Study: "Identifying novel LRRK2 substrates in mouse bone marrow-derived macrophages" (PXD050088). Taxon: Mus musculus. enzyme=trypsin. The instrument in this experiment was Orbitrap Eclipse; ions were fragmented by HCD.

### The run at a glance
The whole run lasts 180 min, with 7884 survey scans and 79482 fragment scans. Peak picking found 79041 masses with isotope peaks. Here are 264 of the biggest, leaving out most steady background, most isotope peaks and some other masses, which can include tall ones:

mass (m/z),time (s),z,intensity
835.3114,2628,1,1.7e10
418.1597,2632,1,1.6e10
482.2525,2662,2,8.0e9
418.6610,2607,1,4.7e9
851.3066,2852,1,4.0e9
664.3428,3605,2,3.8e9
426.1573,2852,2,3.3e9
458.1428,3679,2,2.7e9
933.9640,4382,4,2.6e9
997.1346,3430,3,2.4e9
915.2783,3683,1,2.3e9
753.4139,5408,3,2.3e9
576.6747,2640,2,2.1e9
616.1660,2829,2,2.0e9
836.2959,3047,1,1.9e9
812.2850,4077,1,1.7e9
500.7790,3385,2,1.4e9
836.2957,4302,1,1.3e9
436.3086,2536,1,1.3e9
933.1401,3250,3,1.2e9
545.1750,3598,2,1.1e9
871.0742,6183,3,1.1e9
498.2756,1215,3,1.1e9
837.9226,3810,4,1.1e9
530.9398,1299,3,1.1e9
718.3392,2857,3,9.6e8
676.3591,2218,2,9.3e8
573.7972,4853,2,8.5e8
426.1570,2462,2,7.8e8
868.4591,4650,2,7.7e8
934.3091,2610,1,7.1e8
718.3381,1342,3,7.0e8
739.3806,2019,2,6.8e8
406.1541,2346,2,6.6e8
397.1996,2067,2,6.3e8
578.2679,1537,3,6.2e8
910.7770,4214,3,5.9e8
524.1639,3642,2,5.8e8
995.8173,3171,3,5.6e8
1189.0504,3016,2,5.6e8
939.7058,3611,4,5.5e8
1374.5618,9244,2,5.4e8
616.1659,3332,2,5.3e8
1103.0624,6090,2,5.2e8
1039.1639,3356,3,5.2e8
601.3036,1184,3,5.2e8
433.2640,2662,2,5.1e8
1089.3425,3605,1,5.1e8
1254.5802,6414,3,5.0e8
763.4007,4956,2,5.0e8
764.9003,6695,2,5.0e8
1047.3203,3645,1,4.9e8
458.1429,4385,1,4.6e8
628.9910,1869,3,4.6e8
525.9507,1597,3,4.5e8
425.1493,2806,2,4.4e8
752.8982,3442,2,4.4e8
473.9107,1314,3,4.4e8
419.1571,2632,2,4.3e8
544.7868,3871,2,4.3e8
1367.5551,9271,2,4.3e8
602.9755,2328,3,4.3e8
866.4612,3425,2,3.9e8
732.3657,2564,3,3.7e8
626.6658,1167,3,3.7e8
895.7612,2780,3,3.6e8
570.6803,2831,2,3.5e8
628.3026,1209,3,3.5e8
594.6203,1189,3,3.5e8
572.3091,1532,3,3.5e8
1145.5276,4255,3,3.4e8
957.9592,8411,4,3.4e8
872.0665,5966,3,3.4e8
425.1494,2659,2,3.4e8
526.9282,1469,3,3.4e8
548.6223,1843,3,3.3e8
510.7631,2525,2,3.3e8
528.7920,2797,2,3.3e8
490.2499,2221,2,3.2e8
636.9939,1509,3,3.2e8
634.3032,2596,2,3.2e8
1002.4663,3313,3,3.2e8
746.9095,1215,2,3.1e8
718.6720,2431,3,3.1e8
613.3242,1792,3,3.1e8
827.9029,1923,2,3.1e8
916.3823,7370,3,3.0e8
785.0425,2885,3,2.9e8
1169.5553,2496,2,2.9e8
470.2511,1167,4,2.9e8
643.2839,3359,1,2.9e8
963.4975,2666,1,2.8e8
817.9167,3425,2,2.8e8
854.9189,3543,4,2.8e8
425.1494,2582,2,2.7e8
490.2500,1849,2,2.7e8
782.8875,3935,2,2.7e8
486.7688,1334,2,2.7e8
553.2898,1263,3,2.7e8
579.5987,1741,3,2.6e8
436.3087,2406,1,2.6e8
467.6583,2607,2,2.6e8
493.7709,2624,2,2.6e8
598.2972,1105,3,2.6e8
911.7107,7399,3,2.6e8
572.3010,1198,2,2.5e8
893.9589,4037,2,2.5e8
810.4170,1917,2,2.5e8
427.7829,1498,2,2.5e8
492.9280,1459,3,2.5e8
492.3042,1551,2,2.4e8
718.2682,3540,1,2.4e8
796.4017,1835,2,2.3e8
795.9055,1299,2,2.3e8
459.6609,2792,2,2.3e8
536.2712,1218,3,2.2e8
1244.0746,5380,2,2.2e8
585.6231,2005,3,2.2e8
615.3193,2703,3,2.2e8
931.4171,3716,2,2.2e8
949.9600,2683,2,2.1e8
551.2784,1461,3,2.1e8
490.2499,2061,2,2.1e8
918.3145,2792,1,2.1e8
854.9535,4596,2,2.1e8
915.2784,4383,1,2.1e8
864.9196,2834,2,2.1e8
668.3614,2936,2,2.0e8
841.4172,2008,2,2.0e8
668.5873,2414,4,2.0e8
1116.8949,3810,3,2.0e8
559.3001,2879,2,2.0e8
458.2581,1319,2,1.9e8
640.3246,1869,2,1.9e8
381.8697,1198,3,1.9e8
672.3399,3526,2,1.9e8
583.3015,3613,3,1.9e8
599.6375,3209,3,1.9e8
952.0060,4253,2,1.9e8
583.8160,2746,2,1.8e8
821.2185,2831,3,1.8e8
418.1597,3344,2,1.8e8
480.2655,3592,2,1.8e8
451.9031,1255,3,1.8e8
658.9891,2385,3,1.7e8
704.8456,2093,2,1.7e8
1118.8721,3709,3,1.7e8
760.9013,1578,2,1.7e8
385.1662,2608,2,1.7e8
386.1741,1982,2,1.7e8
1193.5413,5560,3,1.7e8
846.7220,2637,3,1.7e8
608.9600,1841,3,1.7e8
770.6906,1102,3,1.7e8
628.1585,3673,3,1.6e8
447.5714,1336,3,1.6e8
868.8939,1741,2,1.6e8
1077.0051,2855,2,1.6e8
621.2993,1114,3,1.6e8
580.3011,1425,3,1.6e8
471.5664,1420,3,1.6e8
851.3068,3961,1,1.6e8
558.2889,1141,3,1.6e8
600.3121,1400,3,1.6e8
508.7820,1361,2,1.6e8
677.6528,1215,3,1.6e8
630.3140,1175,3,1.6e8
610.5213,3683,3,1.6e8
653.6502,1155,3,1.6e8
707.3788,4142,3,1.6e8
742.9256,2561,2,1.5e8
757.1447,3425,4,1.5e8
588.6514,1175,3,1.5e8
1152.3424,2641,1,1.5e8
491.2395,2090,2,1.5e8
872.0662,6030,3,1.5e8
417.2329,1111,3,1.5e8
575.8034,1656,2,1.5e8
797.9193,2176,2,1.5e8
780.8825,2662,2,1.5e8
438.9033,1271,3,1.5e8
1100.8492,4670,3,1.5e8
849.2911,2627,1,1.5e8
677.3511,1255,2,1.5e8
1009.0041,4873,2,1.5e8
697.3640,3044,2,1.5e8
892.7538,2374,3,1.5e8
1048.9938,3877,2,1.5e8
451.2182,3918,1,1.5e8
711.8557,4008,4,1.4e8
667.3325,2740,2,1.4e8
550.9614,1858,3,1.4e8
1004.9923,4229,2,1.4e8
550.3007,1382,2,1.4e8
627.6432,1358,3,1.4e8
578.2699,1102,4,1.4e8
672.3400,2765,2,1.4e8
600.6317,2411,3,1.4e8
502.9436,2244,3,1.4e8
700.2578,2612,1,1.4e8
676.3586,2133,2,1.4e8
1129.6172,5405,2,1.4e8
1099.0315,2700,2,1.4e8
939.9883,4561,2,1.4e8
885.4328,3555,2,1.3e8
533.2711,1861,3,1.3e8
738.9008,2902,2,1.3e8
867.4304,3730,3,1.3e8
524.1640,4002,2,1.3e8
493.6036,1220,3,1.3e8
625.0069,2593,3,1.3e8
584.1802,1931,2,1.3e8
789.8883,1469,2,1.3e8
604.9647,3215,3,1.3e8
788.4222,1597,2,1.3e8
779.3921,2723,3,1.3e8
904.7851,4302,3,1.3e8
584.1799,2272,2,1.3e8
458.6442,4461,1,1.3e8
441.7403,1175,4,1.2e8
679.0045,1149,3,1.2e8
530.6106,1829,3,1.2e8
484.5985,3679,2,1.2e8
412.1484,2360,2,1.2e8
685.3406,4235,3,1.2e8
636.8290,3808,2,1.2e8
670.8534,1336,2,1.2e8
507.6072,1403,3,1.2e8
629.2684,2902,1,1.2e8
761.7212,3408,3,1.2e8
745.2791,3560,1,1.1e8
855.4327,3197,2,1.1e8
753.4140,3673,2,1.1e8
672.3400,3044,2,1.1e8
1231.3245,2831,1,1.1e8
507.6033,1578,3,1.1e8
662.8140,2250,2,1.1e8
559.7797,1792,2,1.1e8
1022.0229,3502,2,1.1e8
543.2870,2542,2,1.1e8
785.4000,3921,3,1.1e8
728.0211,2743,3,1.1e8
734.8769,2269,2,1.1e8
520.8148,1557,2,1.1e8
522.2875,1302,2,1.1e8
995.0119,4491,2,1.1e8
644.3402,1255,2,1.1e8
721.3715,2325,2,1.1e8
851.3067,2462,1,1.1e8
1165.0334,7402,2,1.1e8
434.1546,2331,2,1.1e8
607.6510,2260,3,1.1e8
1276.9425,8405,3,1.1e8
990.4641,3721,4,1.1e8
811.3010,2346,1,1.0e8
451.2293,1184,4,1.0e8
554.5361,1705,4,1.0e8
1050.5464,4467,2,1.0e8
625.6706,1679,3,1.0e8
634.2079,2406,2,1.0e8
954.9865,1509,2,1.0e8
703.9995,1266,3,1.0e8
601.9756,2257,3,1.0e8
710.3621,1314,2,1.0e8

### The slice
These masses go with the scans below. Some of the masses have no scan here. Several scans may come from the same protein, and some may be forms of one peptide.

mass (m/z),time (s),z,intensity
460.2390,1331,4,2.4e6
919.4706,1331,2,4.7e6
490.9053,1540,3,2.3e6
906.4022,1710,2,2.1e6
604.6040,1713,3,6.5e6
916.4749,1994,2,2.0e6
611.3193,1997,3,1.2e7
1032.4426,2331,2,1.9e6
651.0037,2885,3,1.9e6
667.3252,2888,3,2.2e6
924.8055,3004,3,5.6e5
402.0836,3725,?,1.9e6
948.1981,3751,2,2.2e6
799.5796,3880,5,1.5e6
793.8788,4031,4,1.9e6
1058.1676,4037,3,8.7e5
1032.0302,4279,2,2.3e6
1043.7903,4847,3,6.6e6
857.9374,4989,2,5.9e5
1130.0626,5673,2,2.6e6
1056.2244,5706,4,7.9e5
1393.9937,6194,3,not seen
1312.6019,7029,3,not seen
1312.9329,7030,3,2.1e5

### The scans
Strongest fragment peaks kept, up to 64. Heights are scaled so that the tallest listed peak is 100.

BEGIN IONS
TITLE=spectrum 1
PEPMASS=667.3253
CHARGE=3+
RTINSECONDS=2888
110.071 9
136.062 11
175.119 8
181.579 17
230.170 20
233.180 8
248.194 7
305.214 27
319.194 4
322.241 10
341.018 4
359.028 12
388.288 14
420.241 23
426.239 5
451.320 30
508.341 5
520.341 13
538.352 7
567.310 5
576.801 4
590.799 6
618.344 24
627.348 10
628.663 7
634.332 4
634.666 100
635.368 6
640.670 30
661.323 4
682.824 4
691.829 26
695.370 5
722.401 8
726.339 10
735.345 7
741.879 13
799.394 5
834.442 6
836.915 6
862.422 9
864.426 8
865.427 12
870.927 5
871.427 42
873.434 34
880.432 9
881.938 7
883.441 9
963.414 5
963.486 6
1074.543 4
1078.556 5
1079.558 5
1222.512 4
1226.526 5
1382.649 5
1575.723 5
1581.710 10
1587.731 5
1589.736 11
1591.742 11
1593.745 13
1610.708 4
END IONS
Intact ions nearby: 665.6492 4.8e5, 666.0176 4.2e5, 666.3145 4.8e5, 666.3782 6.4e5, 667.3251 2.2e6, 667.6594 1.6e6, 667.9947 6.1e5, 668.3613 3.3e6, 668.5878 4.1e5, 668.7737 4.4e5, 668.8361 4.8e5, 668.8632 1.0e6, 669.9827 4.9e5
Likeliest peptide: [TMTpro]-DFQREAESDS[Phospho]K[TMTpro]
Estimated confidence: probable, 90%
Other contenders: [TMTpro]-DFQREAES[Phospho]DSK[TMTpro], outside chance, 5%
The site of the modification is ambiguous.
From: MICAL-like protein 1 (Micall1, Q8BGT6)
Peak labels for the first candidate: whole tag = 305.214 | b1 = 420.241 | b4(2+) = 426.239 | y1 = 451.320 | y2-H3PO4 = 520.341 | b2 = 567.310 | b7(2+) = 590.799 | precursor-H3PO4(3+) = 634.666 | y3-H3PO4 = 635.368 | precursor-H2O(3+) = 661.323 | b9-H2O(2+) = 682.824 | b9(2+) = 691.829 | b3 = 695.370 | y4-H3PO4 = 722.401 | b10-H3PO4(2+) = 726.339 | y10-H3PO4(2+) = 741.879 | b4-NH3 = 834.442 | b5-NH3 = 963.486 | b9 = 1382.649

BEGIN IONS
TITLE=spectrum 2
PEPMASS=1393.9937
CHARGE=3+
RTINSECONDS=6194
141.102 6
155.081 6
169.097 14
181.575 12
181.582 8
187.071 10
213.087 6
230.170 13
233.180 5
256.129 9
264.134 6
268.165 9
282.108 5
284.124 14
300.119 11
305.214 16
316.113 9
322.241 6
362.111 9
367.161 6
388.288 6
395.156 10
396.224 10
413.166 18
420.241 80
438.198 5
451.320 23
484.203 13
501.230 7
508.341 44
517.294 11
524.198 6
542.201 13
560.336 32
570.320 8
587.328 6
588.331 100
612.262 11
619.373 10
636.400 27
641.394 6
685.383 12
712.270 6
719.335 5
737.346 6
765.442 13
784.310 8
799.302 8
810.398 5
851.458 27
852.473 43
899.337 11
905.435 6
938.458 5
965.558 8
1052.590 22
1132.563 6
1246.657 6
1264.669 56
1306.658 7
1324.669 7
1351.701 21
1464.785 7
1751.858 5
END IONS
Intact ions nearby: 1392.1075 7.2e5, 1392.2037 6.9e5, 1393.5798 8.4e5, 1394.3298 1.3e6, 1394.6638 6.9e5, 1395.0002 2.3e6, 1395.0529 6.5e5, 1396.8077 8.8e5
Likeliest peptide: [TMTpro]-DPAPPS[Phospho]PTSTSPAVQPGEEAQGDDLSPDSLSEQGK[TMTpro]
Estimated confidence: favoured, 75%
Other contenders: [TMTpro]-DPAPPSPTSTS[Phospho]PAVQPGEEAQGDDLSPDSLSEQGK[TMTpro], outside chance, 15%
The site of the modification is ambiguous.
From: MICAL-like protein 1 (Micall1, Q8BGT6)
Peak labels for the first candidate: int. PA-CO = 141.102 | int. PG = 155.081 | int. PA = 169.097 | int. GE = 187.071 | int. PD = 213.087 | int. SPA = 256.129 | int. PAV = 268.165 | int. SPD-H2O = 282.108 | int. PGE = 284.124 | int. SPD = 300.119 | whole tag = 305.214 | int. GEE = 316.113 | int. PPS[Phospho] = 362.111 | int. PAVQ = 396.224 | int. PGEE = 413.166 | b1 = 420.241 | y1 = 451.320 | int. PGEEA = 484.203 | y2 = 508.341 | b2 = 517.294 | a3 = 560.336 | b3-H2O = 570.320 | b3 = 588.331 | int. PGEEAQ = 612.262 | y3-NH3 = 619.373 | y3 = 636.400 | b4 = 685.383 | y4 = 765.442 | b6-H3PO4 = 851.458 | y5 = 852.473 | y6 = 965.558 | y7 = 1052.590 | y9-H2O = 1246.657 | y9 = 1264.669 | b11-H3PO4 = 1324.669 | y10 = 1351.701 | y11 = 1464.785 | y14 = 1751.858

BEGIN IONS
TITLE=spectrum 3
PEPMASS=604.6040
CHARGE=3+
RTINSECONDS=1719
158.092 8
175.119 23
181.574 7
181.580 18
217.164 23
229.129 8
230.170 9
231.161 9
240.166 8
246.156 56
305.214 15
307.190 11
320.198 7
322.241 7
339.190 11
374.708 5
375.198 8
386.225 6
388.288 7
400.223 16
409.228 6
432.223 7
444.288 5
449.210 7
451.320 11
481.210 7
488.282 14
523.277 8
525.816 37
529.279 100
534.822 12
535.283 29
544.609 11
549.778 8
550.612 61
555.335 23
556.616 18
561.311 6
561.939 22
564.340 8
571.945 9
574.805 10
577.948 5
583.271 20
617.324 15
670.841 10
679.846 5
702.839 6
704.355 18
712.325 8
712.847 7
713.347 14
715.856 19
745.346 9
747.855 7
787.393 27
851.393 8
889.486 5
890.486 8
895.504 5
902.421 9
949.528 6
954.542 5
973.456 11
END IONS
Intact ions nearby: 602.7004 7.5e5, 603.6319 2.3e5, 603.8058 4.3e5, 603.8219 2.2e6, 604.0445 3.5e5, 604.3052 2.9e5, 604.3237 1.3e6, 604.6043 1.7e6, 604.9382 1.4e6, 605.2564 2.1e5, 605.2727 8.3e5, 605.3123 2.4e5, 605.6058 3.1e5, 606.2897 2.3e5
Likeliest peptide: [TMTpro]-RM[Oxidation]S[Phospho]ADM[Oxidation]SEIEAR
Estimated confidence: secure, 99%
Other contenders: -
From: Mitogen-activated protein kinase kinase kinase 7 (Map3k7, Q62073)
Peak labels: y1-NH3 = 158.092 | y1 = 175.119 | y2-NH3 = 229.129 | b1(2+) = 231.161 | y2 = 246.156 | whole tag = 305.214 | b3-H3PO4(2+) = 339.190 | b4-H3PO4(2+) = 374.708 | y3 = 375.198 | b5-H3PO4(2+) = 432.223 | b5(2+) = 481.210 | y4 = 488.282 | precursor-H3PO4(3+) = 571.945 | precursor-CH4SO(3+) = 583.271 | y5 = 617.324 | y6 = 704.355 | y7-CH4SO = 787.393 | y7 = 851.393 | y8-CH4SO = 902.421 | y9-CH4SO = 973.456

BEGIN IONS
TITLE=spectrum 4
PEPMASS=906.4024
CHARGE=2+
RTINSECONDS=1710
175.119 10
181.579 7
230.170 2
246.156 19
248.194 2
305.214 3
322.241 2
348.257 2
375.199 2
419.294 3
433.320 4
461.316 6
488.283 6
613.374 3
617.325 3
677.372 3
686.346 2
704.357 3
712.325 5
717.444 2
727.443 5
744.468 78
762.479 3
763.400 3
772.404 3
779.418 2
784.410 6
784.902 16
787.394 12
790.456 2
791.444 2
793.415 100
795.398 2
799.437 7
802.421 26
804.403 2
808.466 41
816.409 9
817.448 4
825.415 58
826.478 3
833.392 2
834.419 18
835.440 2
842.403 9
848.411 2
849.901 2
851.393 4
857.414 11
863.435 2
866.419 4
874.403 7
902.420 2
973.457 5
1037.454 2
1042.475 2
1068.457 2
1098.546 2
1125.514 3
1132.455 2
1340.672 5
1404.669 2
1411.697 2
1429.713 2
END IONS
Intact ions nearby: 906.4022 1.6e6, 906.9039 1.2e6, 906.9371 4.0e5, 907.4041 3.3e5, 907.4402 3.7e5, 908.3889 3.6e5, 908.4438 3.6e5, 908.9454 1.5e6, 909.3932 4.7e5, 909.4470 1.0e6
Same neutral mass as scan 3, in a different charge state and at about the same time. Shared peaks include that scan's y1, y2, y3, y4, y5, y6 and y7.
Likeliest peptide: [TMTpro]-RM[Oxidation]S[Phospho]ADM[Oxidation]SEIEAR
Estimated confidence: probable, 90%
Other contenders: -
From: Mitogen-activated protein kinase kinase kinase 7 (Map3k7, Q62073)
Peak labels: y1 = 175.119 | y2 = 246.156 | whole tag = 305.214 | y3 = 375.199 | a1 = 433.320 | b1 = 461.316 | y4 = 488.283 | y5 = 617.325 | b3-H3PO4 = 677.372 | y6-H2O = 686.346 | y6 = 704.357 | y7-CH4SO = 787.394 | y7 = 851.393 | precursor-H3PO4(2+) = 857.414 | b5-H3PO4 = 863.435 | precursor-CH4SO(2+) = 874.403 | y8-CH4SO = 902.420 | y9-CH4SO = 973.457 | y9 = 1037.454

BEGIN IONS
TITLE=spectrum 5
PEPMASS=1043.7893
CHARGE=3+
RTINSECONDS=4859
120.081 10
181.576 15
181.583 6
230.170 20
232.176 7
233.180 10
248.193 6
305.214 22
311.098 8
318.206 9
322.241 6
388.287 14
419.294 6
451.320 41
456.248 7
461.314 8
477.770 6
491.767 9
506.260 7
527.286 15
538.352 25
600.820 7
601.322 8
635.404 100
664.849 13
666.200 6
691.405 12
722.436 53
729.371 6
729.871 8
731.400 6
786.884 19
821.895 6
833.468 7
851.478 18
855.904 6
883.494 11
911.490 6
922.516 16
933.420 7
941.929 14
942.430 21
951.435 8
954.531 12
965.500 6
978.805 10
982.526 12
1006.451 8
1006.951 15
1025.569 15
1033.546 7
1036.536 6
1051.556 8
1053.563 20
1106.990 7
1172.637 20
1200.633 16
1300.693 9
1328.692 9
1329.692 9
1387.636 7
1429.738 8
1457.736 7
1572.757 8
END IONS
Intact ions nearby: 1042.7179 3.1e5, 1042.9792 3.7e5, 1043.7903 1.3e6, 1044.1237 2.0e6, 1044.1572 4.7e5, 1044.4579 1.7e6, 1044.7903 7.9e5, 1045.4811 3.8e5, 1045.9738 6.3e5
Likeliest peptide: [TMTpro]-RTEGYAAFQEDS[Phospho]S[Phospho]GDEAESPSK[TMTpro]
Estimated confidence: secure, 99%
Other contenders: -
From: RalA-binding protein 1 (Ralbp1, Q62172)
Peak labels: F immonium = 120.081 | whole tag = 305.214 | y3(2+) = 318.206 | y1 = 451.320 | b5(2+) = 456.248 | b1 = 461.314 | b6(2+) = 491.767 | b7(2+) = 527.286 | y2 = 538.352 | b8(2+) = 600.820 | b8(2+) iso1 = 601.322 | y3 = 635.404 | b9(2+) = 664.849 | b3 = 691.405 | y4 = 722.436 | b10(2+) = 729.371 | b10(2+) iso1 = 729.871 | b4-NH3 = 731.400 | b11(2+) = 786.884 | y5-H2O = 833.468 | y5 = 851.478 | a5 = 883.494 | b5 = 911.490 | y6 = 922.516 | a6 = 954.531 | b6-NH3 = 965.500 | b6 = 982.526 | a7 = 1025.569 | y7-H2O = 1033.546 | b7-NH3 = 1036.536 | y7 = 1051.556 | b7 = 1053.563 | a8 = 1172.637 | b8 = 1200.633 | a9 = 1300.693 | b9 = 1328.692 | b9 iso1 = 1329.692 | a10 = 1429.738 | b10 = 1457.736 | b11 = 1572.757

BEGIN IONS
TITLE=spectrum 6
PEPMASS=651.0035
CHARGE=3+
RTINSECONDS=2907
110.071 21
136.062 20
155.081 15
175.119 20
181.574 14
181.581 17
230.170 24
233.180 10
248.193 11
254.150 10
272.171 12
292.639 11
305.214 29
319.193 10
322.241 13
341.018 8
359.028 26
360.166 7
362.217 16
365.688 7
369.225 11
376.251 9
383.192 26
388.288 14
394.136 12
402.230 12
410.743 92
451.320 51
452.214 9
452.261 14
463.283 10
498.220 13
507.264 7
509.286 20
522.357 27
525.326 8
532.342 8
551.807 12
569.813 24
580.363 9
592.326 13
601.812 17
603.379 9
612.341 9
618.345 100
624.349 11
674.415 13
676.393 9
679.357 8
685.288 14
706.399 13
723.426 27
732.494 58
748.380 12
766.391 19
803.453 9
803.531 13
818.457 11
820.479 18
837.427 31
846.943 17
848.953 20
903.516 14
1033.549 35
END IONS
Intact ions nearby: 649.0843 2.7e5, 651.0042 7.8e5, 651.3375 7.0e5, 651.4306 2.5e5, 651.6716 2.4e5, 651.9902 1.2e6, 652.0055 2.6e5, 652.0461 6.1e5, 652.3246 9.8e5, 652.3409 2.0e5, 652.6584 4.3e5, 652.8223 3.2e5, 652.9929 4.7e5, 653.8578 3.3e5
Likeliest peptide: [TMTpro]-ASESSALT[Phospho]PPTPRPR
Estimated confidence: secure, 99%
Other contenders: -
From: MICAL-like protein 1 (Micall1, Q8BGT6)
Peak labels: y1 = 175.119 | y2 = 272.171 | whole tag = 305.214 | y6(2+) = 362.217 | b1 = 376.251 | y7-NH3(2+) = 402.230 | y7(2+) = 410.743 | y8-H3PO4(2+) = 452.261 | b2 = 463.283 | y4 = 525.326 | b3 = 592.326 | precursor-H3PO4(3+) = 618.345 | b4 = 679.357 | y6-NH3 = 706.399 | y6 = 723.426 | b5-H2O = 748.380 | b5 = 766.391 | y7-NH3 = 803.453 | y7 = 820.479 | b6 = 837.427 | y8-H3PO4 = 903.516 | b8-H3PO4 = 1033.549

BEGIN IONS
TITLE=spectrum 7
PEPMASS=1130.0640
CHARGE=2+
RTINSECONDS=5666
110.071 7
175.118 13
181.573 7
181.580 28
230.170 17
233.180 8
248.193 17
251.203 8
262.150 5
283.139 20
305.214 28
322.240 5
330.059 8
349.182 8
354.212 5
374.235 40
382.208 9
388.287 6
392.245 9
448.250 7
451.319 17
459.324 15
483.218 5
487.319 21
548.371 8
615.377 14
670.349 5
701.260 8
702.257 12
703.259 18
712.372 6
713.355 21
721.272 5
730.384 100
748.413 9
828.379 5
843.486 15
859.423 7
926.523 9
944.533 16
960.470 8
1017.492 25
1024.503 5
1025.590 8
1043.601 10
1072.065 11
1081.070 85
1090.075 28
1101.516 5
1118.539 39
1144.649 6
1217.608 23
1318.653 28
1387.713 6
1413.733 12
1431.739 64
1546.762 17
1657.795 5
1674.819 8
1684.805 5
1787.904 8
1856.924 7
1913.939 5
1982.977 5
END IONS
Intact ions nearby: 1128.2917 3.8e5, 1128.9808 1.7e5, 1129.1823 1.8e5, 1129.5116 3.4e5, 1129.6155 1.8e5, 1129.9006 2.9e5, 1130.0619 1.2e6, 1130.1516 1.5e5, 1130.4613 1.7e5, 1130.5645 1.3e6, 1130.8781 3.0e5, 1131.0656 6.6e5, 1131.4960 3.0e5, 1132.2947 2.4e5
Likeliest peptide: [TMTpro]-S[Phospho]IQDLTVTGTEPGQVSSR
Estimated confidence: secure, 99%
Other contenders: -
From: Mitogen-activated protein kinase kinase kinase 7 (Map3k7, Q62073)
Peak labels: y1 = 175.118 | y2 = 262.150 | int. PGQ = 283.139 | whole tag = 305.214 | y3 = 349.182 | int. PGQV = 382.208 | y4 = 448.250 | b2-H3PO4 = 487.319 | b3-H3PO4 = 615.377 | y7-H2O = 712.372 | b3 = 713.355 | y7 = 730.384 | b4 = 828.379 | b5-H3PO4 = 843.486 | y8 = 859.423 | b6-H3PO4 = 944.533 | y9 = 960.470 | y10 = 1017.492 | b6-H2O = 1024.503 | b7-H3PO4 = 1043.601 | precursor-H3PO4(2+) = 1081.070 | y11-NH3 = 1101.516 | y11 = 1118.539 | b8-H3PO4 = 1144.649 | y12 = 1217.608 | y13 = 1318.653 | y14-H2O = 1413.733 | y14 = 1431.739 | y15 = 1546.762 | y16-NH3 = 1657.795 | y16 = 1674.819 | y17 = 1787.904

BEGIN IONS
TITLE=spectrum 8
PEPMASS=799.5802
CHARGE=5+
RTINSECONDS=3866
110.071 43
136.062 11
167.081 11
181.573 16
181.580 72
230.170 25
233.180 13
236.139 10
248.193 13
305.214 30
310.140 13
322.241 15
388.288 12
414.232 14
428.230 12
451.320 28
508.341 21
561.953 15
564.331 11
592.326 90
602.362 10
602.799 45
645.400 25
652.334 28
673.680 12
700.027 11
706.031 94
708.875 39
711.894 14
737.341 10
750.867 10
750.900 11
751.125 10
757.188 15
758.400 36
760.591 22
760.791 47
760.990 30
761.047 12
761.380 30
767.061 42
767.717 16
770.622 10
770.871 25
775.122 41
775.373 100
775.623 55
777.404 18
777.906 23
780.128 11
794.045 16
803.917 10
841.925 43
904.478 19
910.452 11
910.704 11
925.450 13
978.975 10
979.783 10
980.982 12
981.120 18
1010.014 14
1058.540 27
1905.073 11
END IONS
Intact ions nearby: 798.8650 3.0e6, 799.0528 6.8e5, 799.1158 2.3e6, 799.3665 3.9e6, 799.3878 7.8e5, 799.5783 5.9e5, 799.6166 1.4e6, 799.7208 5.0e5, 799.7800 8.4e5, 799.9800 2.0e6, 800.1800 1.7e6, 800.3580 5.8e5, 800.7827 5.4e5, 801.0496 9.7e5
Likeliest peptide: [TMTpro]-TGEPS[Phospho]PPHDVLHEPPDTVS[Phospho]DDDK[TMTpro]DHGK[TMTpro]
Estimated confidence: probable, 85%
Other contenders: [TMTpro]-TGEPS[Phospho]PPHDVLHEPPDT[Phospho]VSDDDK[TMTpro]DHGK[TMTpro], outside chance, 15%
The site of the modification is ambiguous.
From: RalA-binding protein 1 (Ralbp1, Q62172)
Peak labels for the first candidate: H immonium = 110.071 | whole tag = 305.214 | int. PPD = 310.140 | y1 = 451.320 | y2 = 508.341 | a3 = 564.331 | b3 = 592.326 | b9-H3PO4(2+) = 602.799 | y3 = 645.400 | b10-H3PO4(2+) = 652.334 | b11-H3PO4(2+) = 708.875 | y7(2+) = 711.894 | b5-H3PO4 = 758.400 | b12-H3PO4(2+) = 777.404 | b12-H3PO4(2+) iso1 = 777.906 | y9-H3PO4(2+) = 803.917 | b13-H3PO4(2+) = 841.925 | y13-H3PO4(2+) = 1010.014 | y14-H3PO4(2+) = 1058.540

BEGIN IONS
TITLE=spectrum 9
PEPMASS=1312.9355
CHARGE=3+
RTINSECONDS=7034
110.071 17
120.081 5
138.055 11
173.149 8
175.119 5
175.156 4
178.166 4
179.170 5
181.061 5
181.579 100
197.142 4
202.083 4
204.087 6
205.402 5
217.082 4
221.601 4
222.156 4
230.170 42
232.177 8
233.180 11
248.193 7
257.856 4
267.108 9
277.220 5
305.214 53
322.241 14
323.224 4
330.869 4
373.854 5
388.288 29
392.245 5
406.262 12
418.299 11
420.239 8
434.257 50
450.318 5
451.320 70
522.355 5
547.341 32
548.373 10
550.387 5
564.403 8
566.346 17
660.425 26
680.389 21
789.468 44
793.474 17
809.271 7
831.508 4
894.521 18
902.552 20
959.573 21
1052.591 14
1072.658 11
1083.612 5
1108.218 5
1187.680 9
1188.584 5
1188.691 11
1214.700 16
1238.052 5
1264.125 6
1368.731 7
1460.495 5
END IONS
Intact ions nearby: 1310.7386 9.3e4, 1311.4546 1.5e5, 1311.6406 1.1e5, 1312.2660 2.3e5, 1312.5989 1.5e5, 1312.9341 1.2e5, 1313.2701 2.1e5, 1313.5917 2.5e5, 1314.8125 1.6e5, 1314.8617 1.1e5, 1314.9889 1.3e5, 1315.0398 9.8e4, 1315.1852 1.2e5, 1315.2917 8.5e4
Likeliest peptide: [TMTpro]-ELLELGIDNEDS[Phospho]EHENDDDTSQSATLNDK[TMTpro] isolated at M+2
Estimated confidence: probable, 85%
Other contenders: [TMTpro]-ELLELGIDNEDSEHENDDDTS[Phospho]QSATLNDK[TMTpro] isolated at M+2, outside chance, 5%
The site of the modification is ambiguous.
From: E3 ubiquitin-protein ligase UBR5 (Ubr5, Q80TP3)
Peak labels for the first candidate: H immonium = 110.071 | int. DT = 217.082 | int. EH = 267.108 | whole tag = 305.214 | a1 = 406.262 | b1 = 434.257 | y1 = 451.320 | b2 = 547.341 | y2 = 566.346 | b3 = 660.425 | y3 = 680.389 | b4 = 789.468 | y4 = 793.474 | y5 = 894.521 | b5 = 902.552 | b6 = 959.573 | y7 = 1052.591 | b7 = 1072.658 | b8 = 1187.680 | b8 iso1 = 1188.691 | y10 = 1368.731

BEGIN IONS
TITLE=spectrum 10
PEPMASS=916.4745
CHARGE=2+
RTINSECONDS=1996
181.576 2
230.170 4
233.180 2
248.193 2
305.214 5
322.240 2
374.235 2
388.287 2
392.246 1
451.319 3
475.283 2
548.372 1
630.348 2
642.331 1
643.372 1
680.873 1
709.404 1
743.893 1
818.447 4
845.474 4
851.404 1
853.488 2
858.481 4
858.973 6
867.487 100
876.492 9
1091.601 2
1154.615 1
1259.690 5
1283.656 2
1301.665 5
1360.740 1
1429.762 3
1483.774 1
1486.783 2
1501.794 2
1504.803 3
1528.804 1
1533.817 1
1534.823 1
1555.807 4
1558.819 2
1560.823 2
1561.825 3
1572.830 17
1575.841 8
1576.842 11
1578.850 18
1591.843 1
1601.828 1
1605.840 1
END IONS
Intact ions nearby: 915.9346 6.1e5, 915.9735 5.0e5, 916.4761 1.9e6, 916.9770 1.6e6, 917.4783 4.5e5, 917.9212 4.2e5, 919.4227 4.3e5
Likeliest peptide: [TMTpro]-S[Phospho]TPAPREEEK[TMTpro]
Estimated confidence: probable, 85%
Other contenders: [TMTpro]-ST[Phospho]PAPREEEK[TMTpro], outside chance, 10%
The site of the modification is ambiguous.
From: E3 ubiquitin-protein ligase UBR5 (Ubr5, Q80TP3)
Peak labels for the first candidate: whole tag = 305.214 | y1 = 451.319 | b2-H3PO4 = 475.283 | y8(2+) = 630.348 | b4-H3PO4 = 643.372 | y9(2+) = 680.873 | y3 = 709.404 | precursor-H3PO4(2+) = 867.487 | y6 = 1091.601 | b8-H3PO4 = 1154.615 | y8 = 1259.690 | b9-H3PO4 = 1283.656 | y9 = 1360.740

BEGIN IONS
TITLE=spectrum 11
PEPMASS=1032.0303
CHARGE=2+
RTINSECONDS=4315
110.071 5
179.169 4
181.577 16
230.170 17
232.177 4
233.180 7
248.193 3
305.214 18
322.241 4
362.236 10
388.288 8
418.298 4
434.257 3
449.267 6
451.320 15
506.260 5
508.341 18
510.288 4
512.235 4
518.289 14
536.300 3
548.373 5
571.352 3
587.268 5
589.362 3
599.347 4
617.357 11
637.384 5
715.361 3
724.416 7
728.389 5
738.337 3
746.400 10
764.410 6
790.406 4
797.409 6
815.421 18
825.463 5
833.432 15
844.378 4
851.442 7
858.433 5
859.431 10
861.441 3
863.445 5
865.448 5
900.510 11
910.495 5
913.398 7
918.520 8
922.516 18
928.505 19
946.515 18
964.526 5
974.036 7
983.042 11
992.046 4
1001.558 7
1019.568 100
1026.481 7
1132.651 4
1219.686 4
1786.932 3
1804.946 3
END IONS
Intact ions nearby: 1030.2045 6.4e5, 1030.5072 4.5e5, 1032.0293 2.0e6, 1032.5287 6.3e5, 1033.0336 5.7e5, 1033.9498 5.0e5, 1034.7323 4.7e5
Likeliest peptide: [TMTpro]-GSS[Phospho]VESLPPTSEGK[TMTpro]
Estimated confidence: secure, 98%
Other contenders: -
From: Mitogen-activated protein kinase kinase kinase 7 (Map3k7, Q62073)
Peak labels: whole tag = 305.214 | b1 = 362.236 | b2 = 449.267 | y1 = 451.320 | y2 = 508.341 | y7(2+) = 510.288 | int. PPTSE = 512.235 | b3-H3PO4 = 518.289 | b4-H3PO4 = 617.357 | y3 = 637.384 | y4 = 724.416 | b5-H3PO4 = 746.400 | y5 = 825.463 | b6-H3PO4 = 833.432 | b5 = 844.378 | b6-H2O = 913.398 | y6 = 922.516 | b7-H3PO4 = 946.515 | precursor-H3PO4(2+) = 983.042 | y7-H2O = 1001.558 | y7 = 1019.568 | b7-H2O = 1026.481 | y8 = 1132.651 | y9 = 1219.686

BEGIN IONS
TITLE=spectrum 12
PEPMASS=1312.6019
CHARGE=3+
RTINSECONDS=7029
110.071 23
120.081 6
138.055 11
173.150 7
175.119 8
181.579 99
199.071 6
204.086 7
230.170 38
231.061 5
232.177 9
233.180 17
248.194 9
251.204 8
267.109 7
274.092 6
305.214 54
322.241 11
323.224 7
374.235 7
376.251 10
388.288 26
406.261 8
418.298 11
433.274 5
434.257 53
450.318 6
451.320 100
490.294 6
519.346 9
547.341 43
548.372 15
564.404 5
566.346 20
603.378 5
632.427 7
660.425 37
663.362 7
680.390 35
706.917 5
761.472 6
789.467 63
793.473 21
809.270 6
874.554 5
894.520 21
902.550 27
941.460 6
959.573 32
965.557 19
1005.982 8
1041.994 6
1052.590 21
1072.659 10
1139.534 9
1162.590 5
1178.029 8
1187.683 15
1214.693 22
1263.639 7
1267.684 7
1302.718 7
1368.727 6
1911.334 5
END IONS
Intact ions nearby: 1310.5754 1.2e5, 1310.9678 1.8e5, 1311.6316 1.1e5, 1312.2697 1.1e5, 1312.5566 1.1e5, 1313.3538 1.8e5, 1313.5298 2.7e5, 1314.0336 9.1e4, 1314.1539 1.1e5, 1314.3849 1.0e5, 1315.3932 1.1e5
Likeliest peptide: [TMTpro]-ELLELGIDN[Deamidated]EDS[Phospho]EHENDDDTSQSATLNDK[TMTpro]
Estimated confidence: uncertain, 60%
Other contenders: [TMTpro]-ELLELGIDNEDS[Phospho]EHENDDDTSQSATLNDK[TMTpro] isolated at M+1, outside chance, 30%; something unlisted, outside chance, 10%
The 1 Da shift has two readings: isotope or deamidation.
From: E3 ubiquitin-protein ligase UBR5 (Ubr5, Q80TP3)
Peak labels for the first candidate: H immonium = 110.071 | int. DN[Deamidated] = 231.061 | int. EH = 267.109 | whole tag = 305.214 | a1 = 406.261 | b1 = 434.257 | y1 = 451.320 | a2 = 519.346 | b2 = 547.341 | y2 = 566.346 | a3 = 632.427 | b3 = 660.425 | y3-NH3 = 663.362 | y3 = 680.390 | a4 = 761.472 | b4 = 789.467 | y4 = 793.473 | a5 = 874.554 | y5 = 894.520 | b5 = 902.550 | b14-H3PO4(2+) = 941.460 | b6 = 959.573 | y6 = 965.557 | b15-H3PO4(2+) = 1005.982 | y7 = 1052.590 | b7 = 1072.659 | b18-H3PO4(2+) = 1178.029 | b8 = 1187.683 | y9 = 1267.684 | b9 = 1302.718 | y10 = 1368.727

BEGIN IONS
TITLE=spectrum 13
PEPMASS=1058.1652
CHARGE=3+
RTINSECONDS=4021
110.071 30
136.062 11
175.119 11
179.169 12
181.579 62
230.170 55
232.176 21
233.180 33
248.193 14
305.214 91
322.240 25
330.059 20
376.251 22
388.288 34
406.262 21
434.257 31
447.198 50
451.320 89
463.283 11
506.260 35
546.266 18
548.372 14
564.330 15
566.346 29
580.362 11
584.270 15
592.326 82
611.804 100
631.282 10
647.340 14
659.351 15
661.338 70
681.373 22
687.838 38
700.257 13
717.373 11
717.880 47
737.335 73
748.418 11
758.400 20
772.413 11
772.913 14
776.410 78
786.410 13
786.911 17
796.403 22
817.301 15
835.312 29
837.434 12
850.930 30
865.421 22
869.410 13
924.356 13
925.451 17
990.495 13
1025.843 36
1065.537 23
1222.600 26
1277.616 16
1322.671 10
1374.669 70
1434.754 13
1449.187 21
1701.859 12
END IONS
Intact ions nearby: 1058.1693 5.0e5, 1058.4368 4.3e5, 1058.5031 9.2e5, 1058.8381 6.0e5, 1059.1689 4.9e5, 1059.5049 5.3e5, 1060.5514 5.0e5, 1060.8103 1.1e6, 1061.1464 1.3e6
Likeliest peptide: [TMTpro]-TGEPSPPHDVLHEPPDTVS[Phospho]DDDK[TMTpro]
Estimated confidence: probable, 95%
Other contenders: -
From: RalA-binding protein 1 (Ralbp1, Q62172)
Peak labels: H immonium = 110.071 | whole tag = 305.214 | b1 = 406.262 | int. PPHD = 447.198 | y1 = 451.320 | b2 = 463.283 | int. PPHDV = 546.266 | a3 = 564.330 | y2 = 566.346 | b3 = 592.326 | b9(2+) = 611.804 | int. PSPPHD = 631.282 | int. PPHDVL = 659.351 | b10(2+) = 661.338 | y3 = 681.373 | y10-H3PO4(2+) = 687.838 | b11(2+) = 717.880 | a5 = 748.418 | b5-H2O = 758.400 | b5 = 776.410 | b12(2+) = 786.410 | b12(2+) iso1 = 786.911 | y4 = 796.403 | b13(2+) = 850.930 | y5-H3PO4 = 865.421 | y7-H3PO4 = 1065.537 | b9 = 1222.600 | y9-H3PO4 = 1277.616 | y10-H3PO4 = 1374.669 | b11 = 1434.754

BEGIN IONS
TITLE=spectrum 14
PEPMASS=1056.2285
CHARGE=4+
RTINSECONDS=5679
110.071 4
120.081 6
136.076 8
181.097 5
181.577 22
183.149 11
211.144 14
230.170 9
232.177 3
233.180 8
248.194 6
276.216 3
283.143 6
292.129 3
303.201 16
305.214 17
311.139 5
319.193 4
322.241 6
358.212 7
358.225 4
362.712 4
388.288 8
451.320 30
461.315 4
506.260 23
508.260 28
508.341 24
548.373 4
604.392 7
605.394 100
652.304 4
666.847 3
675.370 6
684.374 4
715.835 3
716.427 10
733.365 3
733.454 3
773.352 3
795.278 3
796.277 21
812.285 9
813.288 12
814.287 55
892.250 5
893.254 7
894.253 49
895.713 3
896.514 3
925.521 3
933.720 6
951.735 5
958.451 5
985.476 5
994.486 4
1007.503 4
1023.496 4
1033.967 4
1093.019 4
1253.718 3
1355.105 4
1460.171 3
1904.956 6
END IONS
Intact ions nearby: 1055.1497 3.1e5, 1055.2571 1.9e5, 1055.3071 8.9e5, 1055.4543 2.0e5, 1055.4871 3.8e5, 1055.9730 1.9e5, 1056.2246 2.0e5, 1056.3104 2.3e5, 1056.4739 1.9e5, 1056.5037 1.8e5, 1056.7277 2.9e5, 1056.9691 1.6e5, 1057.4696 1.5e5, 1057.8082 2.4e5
Likeliest peptide: [TMTpro]-RHGS[Phospho]SRS[Phospho]VVDM[Oxidation]DLEDTDDGDDNAPLFYQPGK[TMTpro] isolated at M+1
Estimated confidence: uncertain, 40%
Other contenders: [TMTpro]-RHGS[Phospho]S[Phospho]RSVVDM[Oxidation]DLEDTDDGDDNAPLFYQPGK[TMTpro] isolated at M+1, outside chance, 30%; [TMTpro]-RHGSS[Phospho]RS[Phospho]VVDM[Oxidation]DLEDTDDGDDNAPLFYQPGK[TMTpro] isolated at M+1, outside chance, 5%; something unlisted, outside chance, 25%
The site of the modification is ambiguous.
From: E3 ubiquitin-protein ligase UBR5 (Ubr5, Q80TP3), if the peptide is right
Peak labels for the first candidate: H immonium = 110.071 | F immonium = 120.081 | Y immonium = 136.076 | y3(2+) = 303.201 | whole tag = 305.214 | b3-H2O(2+) = 319.193 | int. PLF = 358.212 | b4-H3PO4(2+) = 362.712 | y1 = 451.320 | b1 = 461.315 | y2 = 508.341 | y3 = 605.394 | b9-H3PO4(2+) = 666.847 | b9(2+) = 715.835 | y4-NH3 = 716.427 | y4 = 733.454 | b10(2+) = 773.352 | y5 = 896.514 | b15-H3PO4(2+) = 1033.967 | y8 = 1253.718

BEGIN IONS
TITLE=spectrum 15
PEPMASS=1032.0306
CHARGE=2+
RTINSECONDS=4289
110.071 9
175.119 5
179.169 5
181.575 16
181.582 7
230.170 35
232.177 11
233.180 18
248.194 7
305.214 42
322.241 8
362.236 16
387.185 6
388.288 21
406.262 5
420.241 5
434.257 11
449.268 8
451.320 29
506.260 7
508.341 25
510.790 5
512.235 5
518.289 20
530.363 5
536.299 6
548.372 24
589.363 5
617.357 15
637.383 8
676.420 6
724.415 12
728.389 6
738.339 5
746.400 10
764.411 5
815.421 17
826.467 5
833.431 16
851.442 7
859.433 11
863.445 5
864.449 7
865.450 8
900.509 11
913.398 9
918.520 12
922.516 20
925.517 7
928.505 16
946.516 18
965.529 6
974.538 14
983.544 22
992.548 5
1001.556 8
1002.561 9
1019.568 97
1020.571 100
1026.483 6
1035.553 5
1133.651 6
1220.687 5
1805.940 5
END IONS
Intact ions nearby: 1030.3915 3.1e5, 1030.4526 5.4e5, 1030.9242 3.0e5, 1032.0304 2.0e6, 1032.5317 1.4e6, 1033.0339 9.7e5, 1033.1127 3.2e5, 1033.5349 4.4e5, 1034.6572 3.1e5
Same precursor as scan 11 and at about the same time. A modification may sit on another residue here, which would move the fragments between the two sites. The peaks in common include scan 11's b1, b2, y1, y2, y3, y4, y6 and y7.
Likeliest peptide: [TMTpro]-GSSVES[Phospho]LPPTSEGK[TMTpro]
Estimated confidence: favoured, 70%
Other contenders: [TMTpro]-GSS[Phospho]VESLPPTSEGK[TMTpro], outside chance, 30%
The site of the modification is ambiguous.
From: Mitogen-activated protein kinase kinase kinase 7 (Map3k7, Q62073)
Peak labels for the first candidate: whole tag = 305.214 | b1 = 362.236 | b2 = 449.268 | y1 = 451.320 | y2 = 508.341 | int. PPTSE = 512.235 | b3-H2O = 518.289 | b3 = 536.299 | b4-H2O = 617.357 | y3 = 637.383 | y4 = 724.415 | b5-H2O = 746.400 | b5 = 764.411 | b6-H3PO4 = 833.431 | b6-H2O = 913.398 | y6 = 922.516 | b7-H3PO4 = 946.516 | y7-H2O = 1001.556 | y7-H2O iso1 = 1002.561 | y7 = 1019.568 | y7 iso1 = 1020.571 | b7-H2O = 1026.483

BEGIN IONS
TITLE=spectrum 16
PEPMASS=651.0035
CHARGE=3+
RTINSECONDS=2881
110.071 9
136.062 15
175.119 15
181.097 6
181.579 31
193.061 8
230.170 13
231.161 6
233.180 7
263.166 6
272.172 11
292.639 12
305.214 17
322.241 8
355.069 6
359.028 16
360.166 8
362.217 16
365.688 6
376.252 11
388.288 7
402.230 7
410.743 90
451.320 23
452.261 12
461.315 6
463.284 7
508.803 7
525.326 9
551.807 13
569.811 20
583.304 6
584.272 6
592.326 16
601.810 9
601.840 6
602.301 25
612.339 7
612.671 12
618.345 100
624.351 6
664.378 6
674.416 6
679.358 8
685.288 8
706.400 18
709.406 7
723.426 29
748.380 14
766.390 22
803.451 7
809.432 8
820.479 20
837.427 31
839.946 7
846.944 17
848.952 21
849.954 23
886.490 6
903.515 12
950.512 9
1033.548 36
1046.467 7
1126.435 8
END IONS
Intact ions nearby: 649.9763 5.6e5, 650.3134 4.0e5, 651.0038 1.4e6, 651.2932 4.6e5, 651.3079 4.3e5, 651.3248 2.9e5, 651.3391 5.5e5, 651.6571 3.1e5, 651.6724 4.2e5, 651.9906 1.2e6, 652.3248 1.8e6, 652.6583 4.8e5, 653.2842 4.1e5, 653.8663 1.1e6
Same precursor as scan 6 and at about the same time. The peaks in common include that scan's b6, y1, y2, y4, y6, y6(2+), y7 and y7(2+).
Likeliest peptide: [TMTpro]-ASESSALT[Phospho]PPTPRPR
Estimated confidence: secure, 99%
Other contenders: -
From: MICAL-like protein 1 (Micall1, Q8BGT6)
Peak labels: y1 = 175.119 | y4(2+) = 263.166 | y2 = 272.172 | whole tag = 305.214 | y6(2+) = 362.217 | b1 = 376.252 | y7-NH3(2+) = 402.230 | y7(2+) = 410.743 | y8-H3PO4(2+) = 452.261 | b2 = 463.284 | y9-H3PO4(2+) = 508.803 | y4 = 525.326 | b3 = 592.326 | precursor-H3PO4(3+) = 618.345 | b4 = 679.358 | y6-NH3 = 706.400 | y6 = 723.426 | b5-H2O = 748.380 | b5 = 766.390 | y7-NH3 = 803.451 | a6 = 809.432 | y7 = 820.479 | b6 = 837.427 | y8-H3PO4 = 903.515 | b7 = 950.512 | b8-H3PO4 = 1033.548

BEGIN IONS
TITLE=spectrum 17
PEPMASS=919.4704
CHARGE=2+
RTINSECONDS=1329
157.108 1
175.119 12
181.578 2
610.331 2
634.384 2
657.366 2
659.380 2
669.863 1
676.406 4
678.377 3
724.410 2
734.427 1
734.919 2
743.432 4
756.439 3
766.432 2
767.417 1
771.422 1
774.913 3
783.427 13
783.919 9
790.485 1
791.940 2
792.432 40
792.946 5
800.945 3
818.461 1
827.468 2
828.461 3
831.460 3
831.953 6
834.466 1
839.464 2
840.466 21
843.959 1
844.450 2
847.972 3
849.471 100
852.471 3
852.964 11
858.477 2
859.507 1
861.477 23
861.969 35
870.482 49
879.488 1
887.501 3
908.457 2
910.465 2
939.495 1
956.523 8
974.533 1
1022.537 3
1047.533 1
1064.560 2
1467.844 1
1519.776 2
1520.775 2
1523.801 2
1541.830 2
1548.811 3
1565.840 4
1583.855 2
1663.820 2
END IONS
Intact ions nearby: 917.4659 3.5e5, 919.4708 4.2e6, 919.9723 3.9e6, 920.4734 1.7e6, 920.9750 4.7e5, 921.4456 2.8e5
Likeliest peptide: [TMTpro]-GTGRPNS[Phospho]PQRLDR
Estimated confidence: probable, 90%
Other contenders: -
From: CD2 antigen cytoplasmic tail-binding protein 2 (Cd2bp2, Q9CWK3)
Peak labels: y1-H2O = 157.108 | y1 = 175.119 | int. PQRLD = 610.331 | b4-NH3 = 659.380 | b4 = 676.406 | b5-NH3 = 756.439 | y6-H2O = 766.432 | y6-NH3 = 767.417 | b12-H3PO4(2+) = 783.427 | a6 = 859.507 | precursor-H3PO4(2+) = 870.482 | b6 = 887.501 | precursor-H2O(2+) = 910.465 | b7-H3PO4 = 956.523 | y9-H3PO4 = 1064.560 | b12-H3PO4 = 1565.840 | b12 = 1663.820

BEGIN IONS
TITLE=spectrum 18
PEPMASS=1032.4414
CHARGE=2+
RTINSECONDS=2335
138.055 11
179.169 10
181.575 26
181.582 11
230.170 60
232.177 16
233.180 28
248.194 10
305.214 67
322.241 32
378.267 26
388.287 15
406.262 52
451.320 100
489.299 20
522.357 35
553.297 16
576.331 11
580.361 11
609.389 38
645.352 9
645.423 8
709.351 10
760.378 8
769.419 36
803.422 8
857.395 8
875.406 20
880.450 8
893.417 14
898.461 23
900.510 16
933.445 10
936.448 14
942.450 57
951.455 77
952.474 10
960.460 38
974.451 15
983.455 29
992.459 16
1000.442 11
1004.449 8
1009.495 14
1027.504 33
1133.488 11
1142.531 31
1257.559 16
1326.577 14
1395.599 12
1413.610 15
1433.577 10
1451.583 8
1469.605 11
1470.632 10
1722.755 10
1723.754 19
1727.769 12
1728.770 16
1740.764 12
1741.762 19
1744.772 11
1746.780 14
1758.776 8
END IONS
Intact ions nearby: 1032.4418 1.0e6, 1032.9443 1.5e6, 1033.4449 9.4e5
Likeliest peptide: [TMTpro]-TM[Oxidation]SS[Phospho]DDEEC[Carbamidomethyl]SAK[TMTpro]
Estimated confidence: probable, 90%
Other contenders: [TMTpro]-TM[Oxidation]S[Phospho]SDDEEC[Carbamidomethyl]SAK[TMTpro], outside chance, 10%
The site of the modification is ambiguous.
From: Integrator complex subunit 10 (Ints10, Q8K2A7)
Peak labels for the first candidate: whole tag = 305.214 | a1 = 378.267 | b1 = 406.262 | y1 = 451.320 | b2-CH4SO = 489.299 | y2 = 522.357 | b2 = 553.297 | b3-CH4SO = 576.331 | y3 = 609.389 | b4-H3PO4 = 709.351 | y4 = 769.419 | y5-H2O = 880.450 | y5 = 898.461 | precursor-H3PO4(2+) = 983.455 | precursor-CH4SO(2+) = 1000.442 | y6-H2O = 1009.495 | y6 = 1027.504 | y7 = 1142.531 | y8 = 1257.559 | y9-H3PO4 = 1326.577 | y10-H3PO4 = 1413.610

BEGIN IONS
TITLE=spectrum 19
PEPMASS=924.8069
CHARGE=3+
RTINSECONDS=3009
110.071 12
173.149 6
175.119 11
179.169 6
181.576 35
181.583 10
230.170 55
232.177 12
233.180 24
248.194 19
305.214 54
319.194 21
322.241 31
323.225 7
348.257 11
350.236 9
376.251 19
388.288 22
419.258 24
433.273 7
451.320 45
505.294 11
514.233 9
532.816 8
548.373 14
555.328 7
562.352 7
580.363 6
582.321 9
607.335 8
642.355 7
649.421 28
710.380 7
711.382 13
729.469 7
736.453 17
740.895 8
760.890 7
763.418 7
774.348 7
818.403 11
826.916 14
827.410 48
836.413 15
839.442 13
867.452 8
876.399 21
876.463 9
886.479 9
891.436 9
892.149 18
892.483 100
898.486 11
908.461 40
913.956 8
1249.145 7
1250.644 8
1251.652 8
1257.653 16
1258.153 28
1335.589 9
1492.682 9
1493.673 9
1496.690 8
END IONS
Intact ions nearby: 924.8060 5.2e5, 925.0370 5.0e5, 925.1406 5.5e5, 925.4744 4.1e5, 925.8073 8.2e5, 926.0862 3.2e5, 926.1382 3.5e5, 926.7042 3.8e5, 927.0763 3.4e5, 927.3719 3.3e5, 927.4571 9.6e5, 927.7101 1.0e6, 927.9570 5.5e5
Likeliest peptide: [TMTpro]-AEHGSGLTRTPS[Phospho]SEEISPTK[TMTpro]
Estimated confidence: outside chance, 35%
Other contenders: [TMTpro]-AEHGSGLTRT[Phospho]PSSEEISPTK[TMTpro], outside chance, 35%; [TMTpro]-AEHGS[Phospho]GLTRTPSSEEISPTK[TMTpro], outside chance, 10%; something unlisted, outside chance, 20%
The site of the modification is ambiguous.
From: RalA-binding protein 1 (Ralbp1, Q62172)
Peak labels for the first candidate: H immonium = 110.071 | whole tag = 305.214 | a1 = 348.257 | b1 = 376.251 | y1 = 451.320 | b2 = 505.294 | b9(2+) = 607.335 | b3 = 642.355 | y3 = 649.421 | y4 = 736.453 | b12-H3PO4(2+) = 740.895 | precursor-H3PO4(3+) = 892.149

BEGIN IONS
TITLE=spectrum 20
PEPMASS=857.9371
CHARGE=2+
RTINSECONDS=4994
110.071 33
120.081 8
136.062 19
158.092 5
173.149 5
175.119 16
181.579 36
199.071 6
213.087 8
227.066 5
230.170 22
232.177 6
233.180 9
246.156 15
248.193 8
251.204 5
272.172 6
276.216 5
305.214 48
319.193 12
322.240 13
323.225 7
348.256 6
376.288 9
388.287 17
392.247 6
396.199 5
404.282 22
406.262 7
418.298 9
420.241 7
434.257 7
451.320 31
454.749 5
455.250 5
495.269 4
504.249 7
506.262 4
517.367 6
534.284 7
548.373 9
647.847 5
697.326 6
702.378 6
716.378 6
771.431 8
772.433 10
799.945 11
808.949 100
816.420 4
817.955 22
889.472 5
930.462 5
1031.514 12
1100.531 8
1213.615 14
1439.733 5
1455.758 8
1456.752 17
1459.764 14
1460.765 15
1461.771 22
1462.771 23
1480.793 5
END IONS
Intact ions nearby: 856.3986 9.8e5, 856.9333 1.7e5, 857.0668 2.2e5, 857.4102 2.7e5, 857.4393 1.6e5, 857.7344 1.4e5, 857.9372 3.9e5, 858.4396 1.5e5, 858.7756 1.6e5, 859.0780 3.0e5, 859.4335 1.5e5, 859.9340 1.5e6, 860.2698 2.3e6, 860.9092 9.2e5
Likeliest peptide: [TMTpro]-VLS[Phospho]TGGPGSSLEAR
Estimated confidence: probable, 95%
Other contenders: [TMTpro]-VLST[Phospho]GGPGSSLEAR, outside chance, 5%
The site of the modification is ambiguous.
From: Protein Wiz (Wiz, O88286)
Peak labels for the first candidate: y1-NH3 = 158.092 | y1 = 175.119 | y2 = 246.156 | whole tag = 305.214 | a1 = 376.288 | b1 = 404.282 | b2 = 517.367 | precursor-H3PO4(2+) = 808.949 | y8 = 816.420 | y10 = 930.462 | y11 = 1031.514 | y12-H3PO4 = 1100.531 | y13-H3PO4 = 1213.615

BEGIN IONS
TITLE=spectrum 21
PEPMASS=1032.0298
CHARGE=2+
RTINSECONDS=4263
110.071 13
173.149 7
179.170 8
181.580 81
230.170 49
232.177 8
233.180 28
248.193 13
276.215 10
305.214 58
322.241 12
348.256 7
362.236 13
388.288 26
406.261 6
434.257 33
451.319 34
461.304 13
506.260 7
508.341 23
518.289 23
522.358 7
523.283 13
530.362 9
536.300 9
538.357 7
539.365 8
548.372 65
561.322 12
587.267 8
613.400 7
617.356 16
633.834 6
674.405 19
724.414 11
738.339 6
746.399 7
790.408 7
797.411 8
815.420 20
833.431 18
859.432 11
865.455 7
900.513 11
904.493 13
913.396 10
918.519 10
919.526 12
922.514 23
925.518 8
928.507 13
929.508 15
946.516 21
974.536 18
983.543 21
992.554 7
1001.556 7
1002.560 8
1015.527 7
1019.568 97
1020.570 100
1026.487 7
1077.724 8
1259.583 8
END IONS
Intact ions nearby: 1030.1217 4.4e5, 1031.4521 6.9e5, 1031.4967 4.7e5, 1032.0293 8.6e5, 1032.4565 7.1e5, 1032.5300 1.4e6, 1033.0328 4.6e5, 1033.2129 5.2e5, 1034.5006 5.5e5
Same precursor as scan 11. Shared peaks include scan 11's b1, y1, y2, y4, y6 and y7.
Likeliest peptide: [TMTpro]-GSS[Phospho]VESLPPTSEGK[TMTpro]
Estimated confidence: favoured, 75%
Other contenders: [TMTpro]-GS[Phospho]SVESLPPTSEGK[TMTpro], outside chance, 20%
The site of the modification is ambiguous.
From: Mitogen-activated protein kinase kinase kinase 7 (Map3k7, Q62073)
Peak labels for the first candidate: whole tag = 305.214 | b1 = 362.236 | y1 = 451.319 | y2 = 508.341 | b3-H3PO4 = 518.289 | b4-H3PO4 = 617.356 | y4 = 724.414 | b5-H3PO4 = 746.399 | b6-H3PO4 = 833.431 | b6-H2O = 913.396 | y6 = 922.514 | b7-H3PO4 = 946.516 | y7-H2O = 1001.556 | y7-H2O iso1 = 1002.560 | y7 = 1019.568 | y7 iso1 = 1020.570 | b7-H2O = 1026.487

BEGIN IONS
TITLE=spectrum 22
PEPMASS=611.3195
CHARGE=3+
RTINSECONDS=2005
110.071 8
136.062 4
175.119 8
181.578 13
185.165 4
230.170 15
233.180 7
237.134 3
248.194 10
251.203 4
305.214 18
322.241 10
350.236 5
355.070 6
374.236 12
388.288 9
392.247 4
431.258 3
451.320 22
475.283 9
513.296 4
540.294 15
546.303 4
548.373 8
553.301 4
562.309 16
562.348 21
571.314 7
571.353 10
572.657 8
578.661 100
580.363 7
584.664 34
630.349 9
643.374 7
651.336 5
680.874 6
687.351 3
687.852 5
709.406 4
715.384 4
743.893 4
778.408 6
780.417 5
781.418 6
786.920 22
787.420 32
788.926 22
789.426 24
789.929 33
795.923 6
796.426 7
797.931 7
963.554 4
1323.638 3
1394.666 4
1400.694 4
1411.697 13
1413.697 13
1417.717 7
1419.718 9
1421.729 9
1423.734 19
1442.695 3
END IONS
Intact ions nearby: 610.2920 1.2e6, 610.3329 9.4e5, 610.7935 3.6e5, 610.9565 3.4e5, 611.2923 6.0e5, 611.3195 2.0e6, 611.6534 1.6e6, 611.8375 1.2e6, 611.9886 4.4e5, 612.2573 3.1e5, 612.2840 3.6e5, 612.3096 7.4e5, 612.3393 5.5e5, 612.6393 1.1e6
Same neutral mass as scan 10, at another charge and at about the same time. A modification may sit on another residue here, which would move the fragments between the two sites. Shared peaks include scan 10's y1, y3 and y8(2+).
Likeliest peptide: [TMTpro]-ST[Phospho]PAPREEEK[TMTpro]
Estimated confidence: uncertain, 60%
Other contenders: [TMTpro]-S[Phospho]TPAPREEEK[TMTpro], outside chance, 35%
The site of the modification is ambiguous.
From: E3 ubiquitin-protein ligase UBR5 (Ubr5, Q80TP3)
Peak labels for the first candidate: whole tag = 305.214 | b1 = 392.247 | y1 = 451.320 | b2-H3PO4 = 475.283 | y6(2+) = 546.303 | y2-H2O = 562.348 | precursor-H3PO4(3+) = 578.661 | y2 = 580.363 | y8(2+) = 630.349 | b4-H3PO4 = 643.374 | y3 = 709.406

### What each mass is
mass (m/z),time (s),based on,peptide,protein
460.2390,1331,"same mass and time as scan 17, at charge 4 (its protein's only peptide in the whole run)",[TMTpro]-GTGRPNS[Phospho]PQRLDR,Cd2bp2 (rests on one peptide)
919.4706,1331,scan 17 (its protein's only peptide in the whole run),[TMTpro]-GTGRPNS[Phospho]PQRLDR,Cd2bp2 (rests on one peptide)
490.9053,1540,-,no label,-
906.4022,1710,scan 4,[TMTpro]-RM[Oxidation]S[Phospho]ADM[Oxidation]SEIEAR,Map3k7
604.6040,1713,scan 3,[TMTpro]-RM[Oxidation]S[Phospho]ADM[Oxidation]SEIEAR,Map3k7
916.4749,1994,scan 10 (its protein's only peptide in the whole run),[TMTpro]-S[Phospho]TPAPREEEK[TMTpro] (site uncertain),Ubr5 (rests on one peptide)
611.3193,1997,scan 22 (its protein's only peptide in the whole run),[TMTpro]-ST[Phospho]PAPREEEK[TMTpro] (site uncertain),Ubr5 (rests on one peptide)
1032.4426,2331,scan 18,[TMTpro]-TM[Oxidation]SS[Phospho]DDEEC[Carbamidomethyl]SAK[TMTpro] (site uncertain),Ints10
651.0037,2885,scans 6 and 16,[TMTpro]-ASESSALT[Phospho]PPTPRPR,Micall1
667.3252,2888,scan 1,[TMTpro]-DFQREAESDS[Phospho]K[TMTpro] (site uncertain),Micall1
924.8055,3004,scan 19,[TMTpro]-AEHGSGLTRTPS[Phospho]SEEISPTK[TMTpro] (site uncertain),Ralbp1
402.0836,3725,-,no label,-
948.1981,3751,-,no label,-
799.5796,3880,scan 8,[TMTpro]-TGEPS[Phospho]PPHDVLHEPPDTVS[Phospho]DDDK[TMTpro]DHGK[TMTpro] (site uncertain),Ralbp1
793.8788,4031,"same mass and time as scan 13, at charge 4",[TMTpro]-TGEPSPPHDVLHEPPDTVS[Phospho]DDDK[TMTpro],Ralbp1
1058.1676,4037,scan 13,[TMTpro]-TGEPSPPHDVLHEPPDTVS[Phospho]DDDK[TMTpro],Ralbp1
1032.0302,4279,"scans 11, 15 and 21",[TMTpro]-GSS[Phospho]VESLPPTSEGK[TMTpro],Map3k7
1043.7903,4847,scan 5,[TMTpro]-RTEGYAAFQEDS[Phospho]S[Phospho]GDEAESPSK[TMTpro],Ralbp1
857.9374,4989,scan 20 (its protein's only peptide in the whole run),[TMTpro]-VLS[Phospho]TGGPGSSLEAR (site uncertain),Wiz (rests on one peptide)
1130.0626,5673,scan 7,[TMTpro]-S[Phospho]IQDLTVTGTEPGQVSSR,Map3k7
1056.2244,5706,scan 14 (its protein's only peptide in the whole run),[TMTpro]-RHGS[Phospho]SRS[Phospho]VVDM[Oxidation]DLEDTDDGDDNAPLFYQPGK[TMTpro] isolated at M+1 (only a guess),"Ubr5, if the peptide is right (rests on one peptide)"
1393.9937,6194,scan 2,[TMTpro]-DPAPPS[Phospho]PTSTSPAVQPGEEAQGDDLSPDSLSEQGK[TMTpro] (site uncertain),Micall1
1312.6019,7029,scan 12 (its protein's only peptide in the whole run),[TMTpro]-ELLELGIDN[Deamidated]EDS[Phospho]EHENDDDTSQSATLNDK[TMTpro] (uncertain),Ubr5 (rests on one peptide)
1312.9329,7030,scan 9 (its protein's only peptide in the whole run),[TMTpro]-ELLELGIDNEDS[Phospho]EHENDDDTSQSATLNDK[TMTpro] isolated at M+2 (site uncertain),Ubr5 (rests on one peptide)

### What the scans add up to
- Scans 1, 2, 6 and 16: 3 peptides of MICAL-like protein 1 (Micall1, Q8BGT6). These scans cover residues 123-157, 304-318 and 831-841 of its 870 residues.
- Scans 3, 4, 7, 11, 15 and 21: 3 peptides of Mitogen-activated protein kinase kinase kinase 7 (Map3k7, Q62073). These scans cover residues 373-398 and 412-429 of its 579 residues.
- Scans 5, 8, 13 and 19: 4 peptides of RalA-binding protein 1 (Ralbp1, Q62172). These scans cover residues 18-37, 44-70 and 81-102 of its 648 residues.
- Scans 9, 10, 12 and 22: 2 peptides of E3 ubiquitin-protein ligase UBR5 (Ubr5, Q80TP3). These scans cover residues 630-639 and 1973-2001 of its 2792 residues. Scan 14 may belong here too.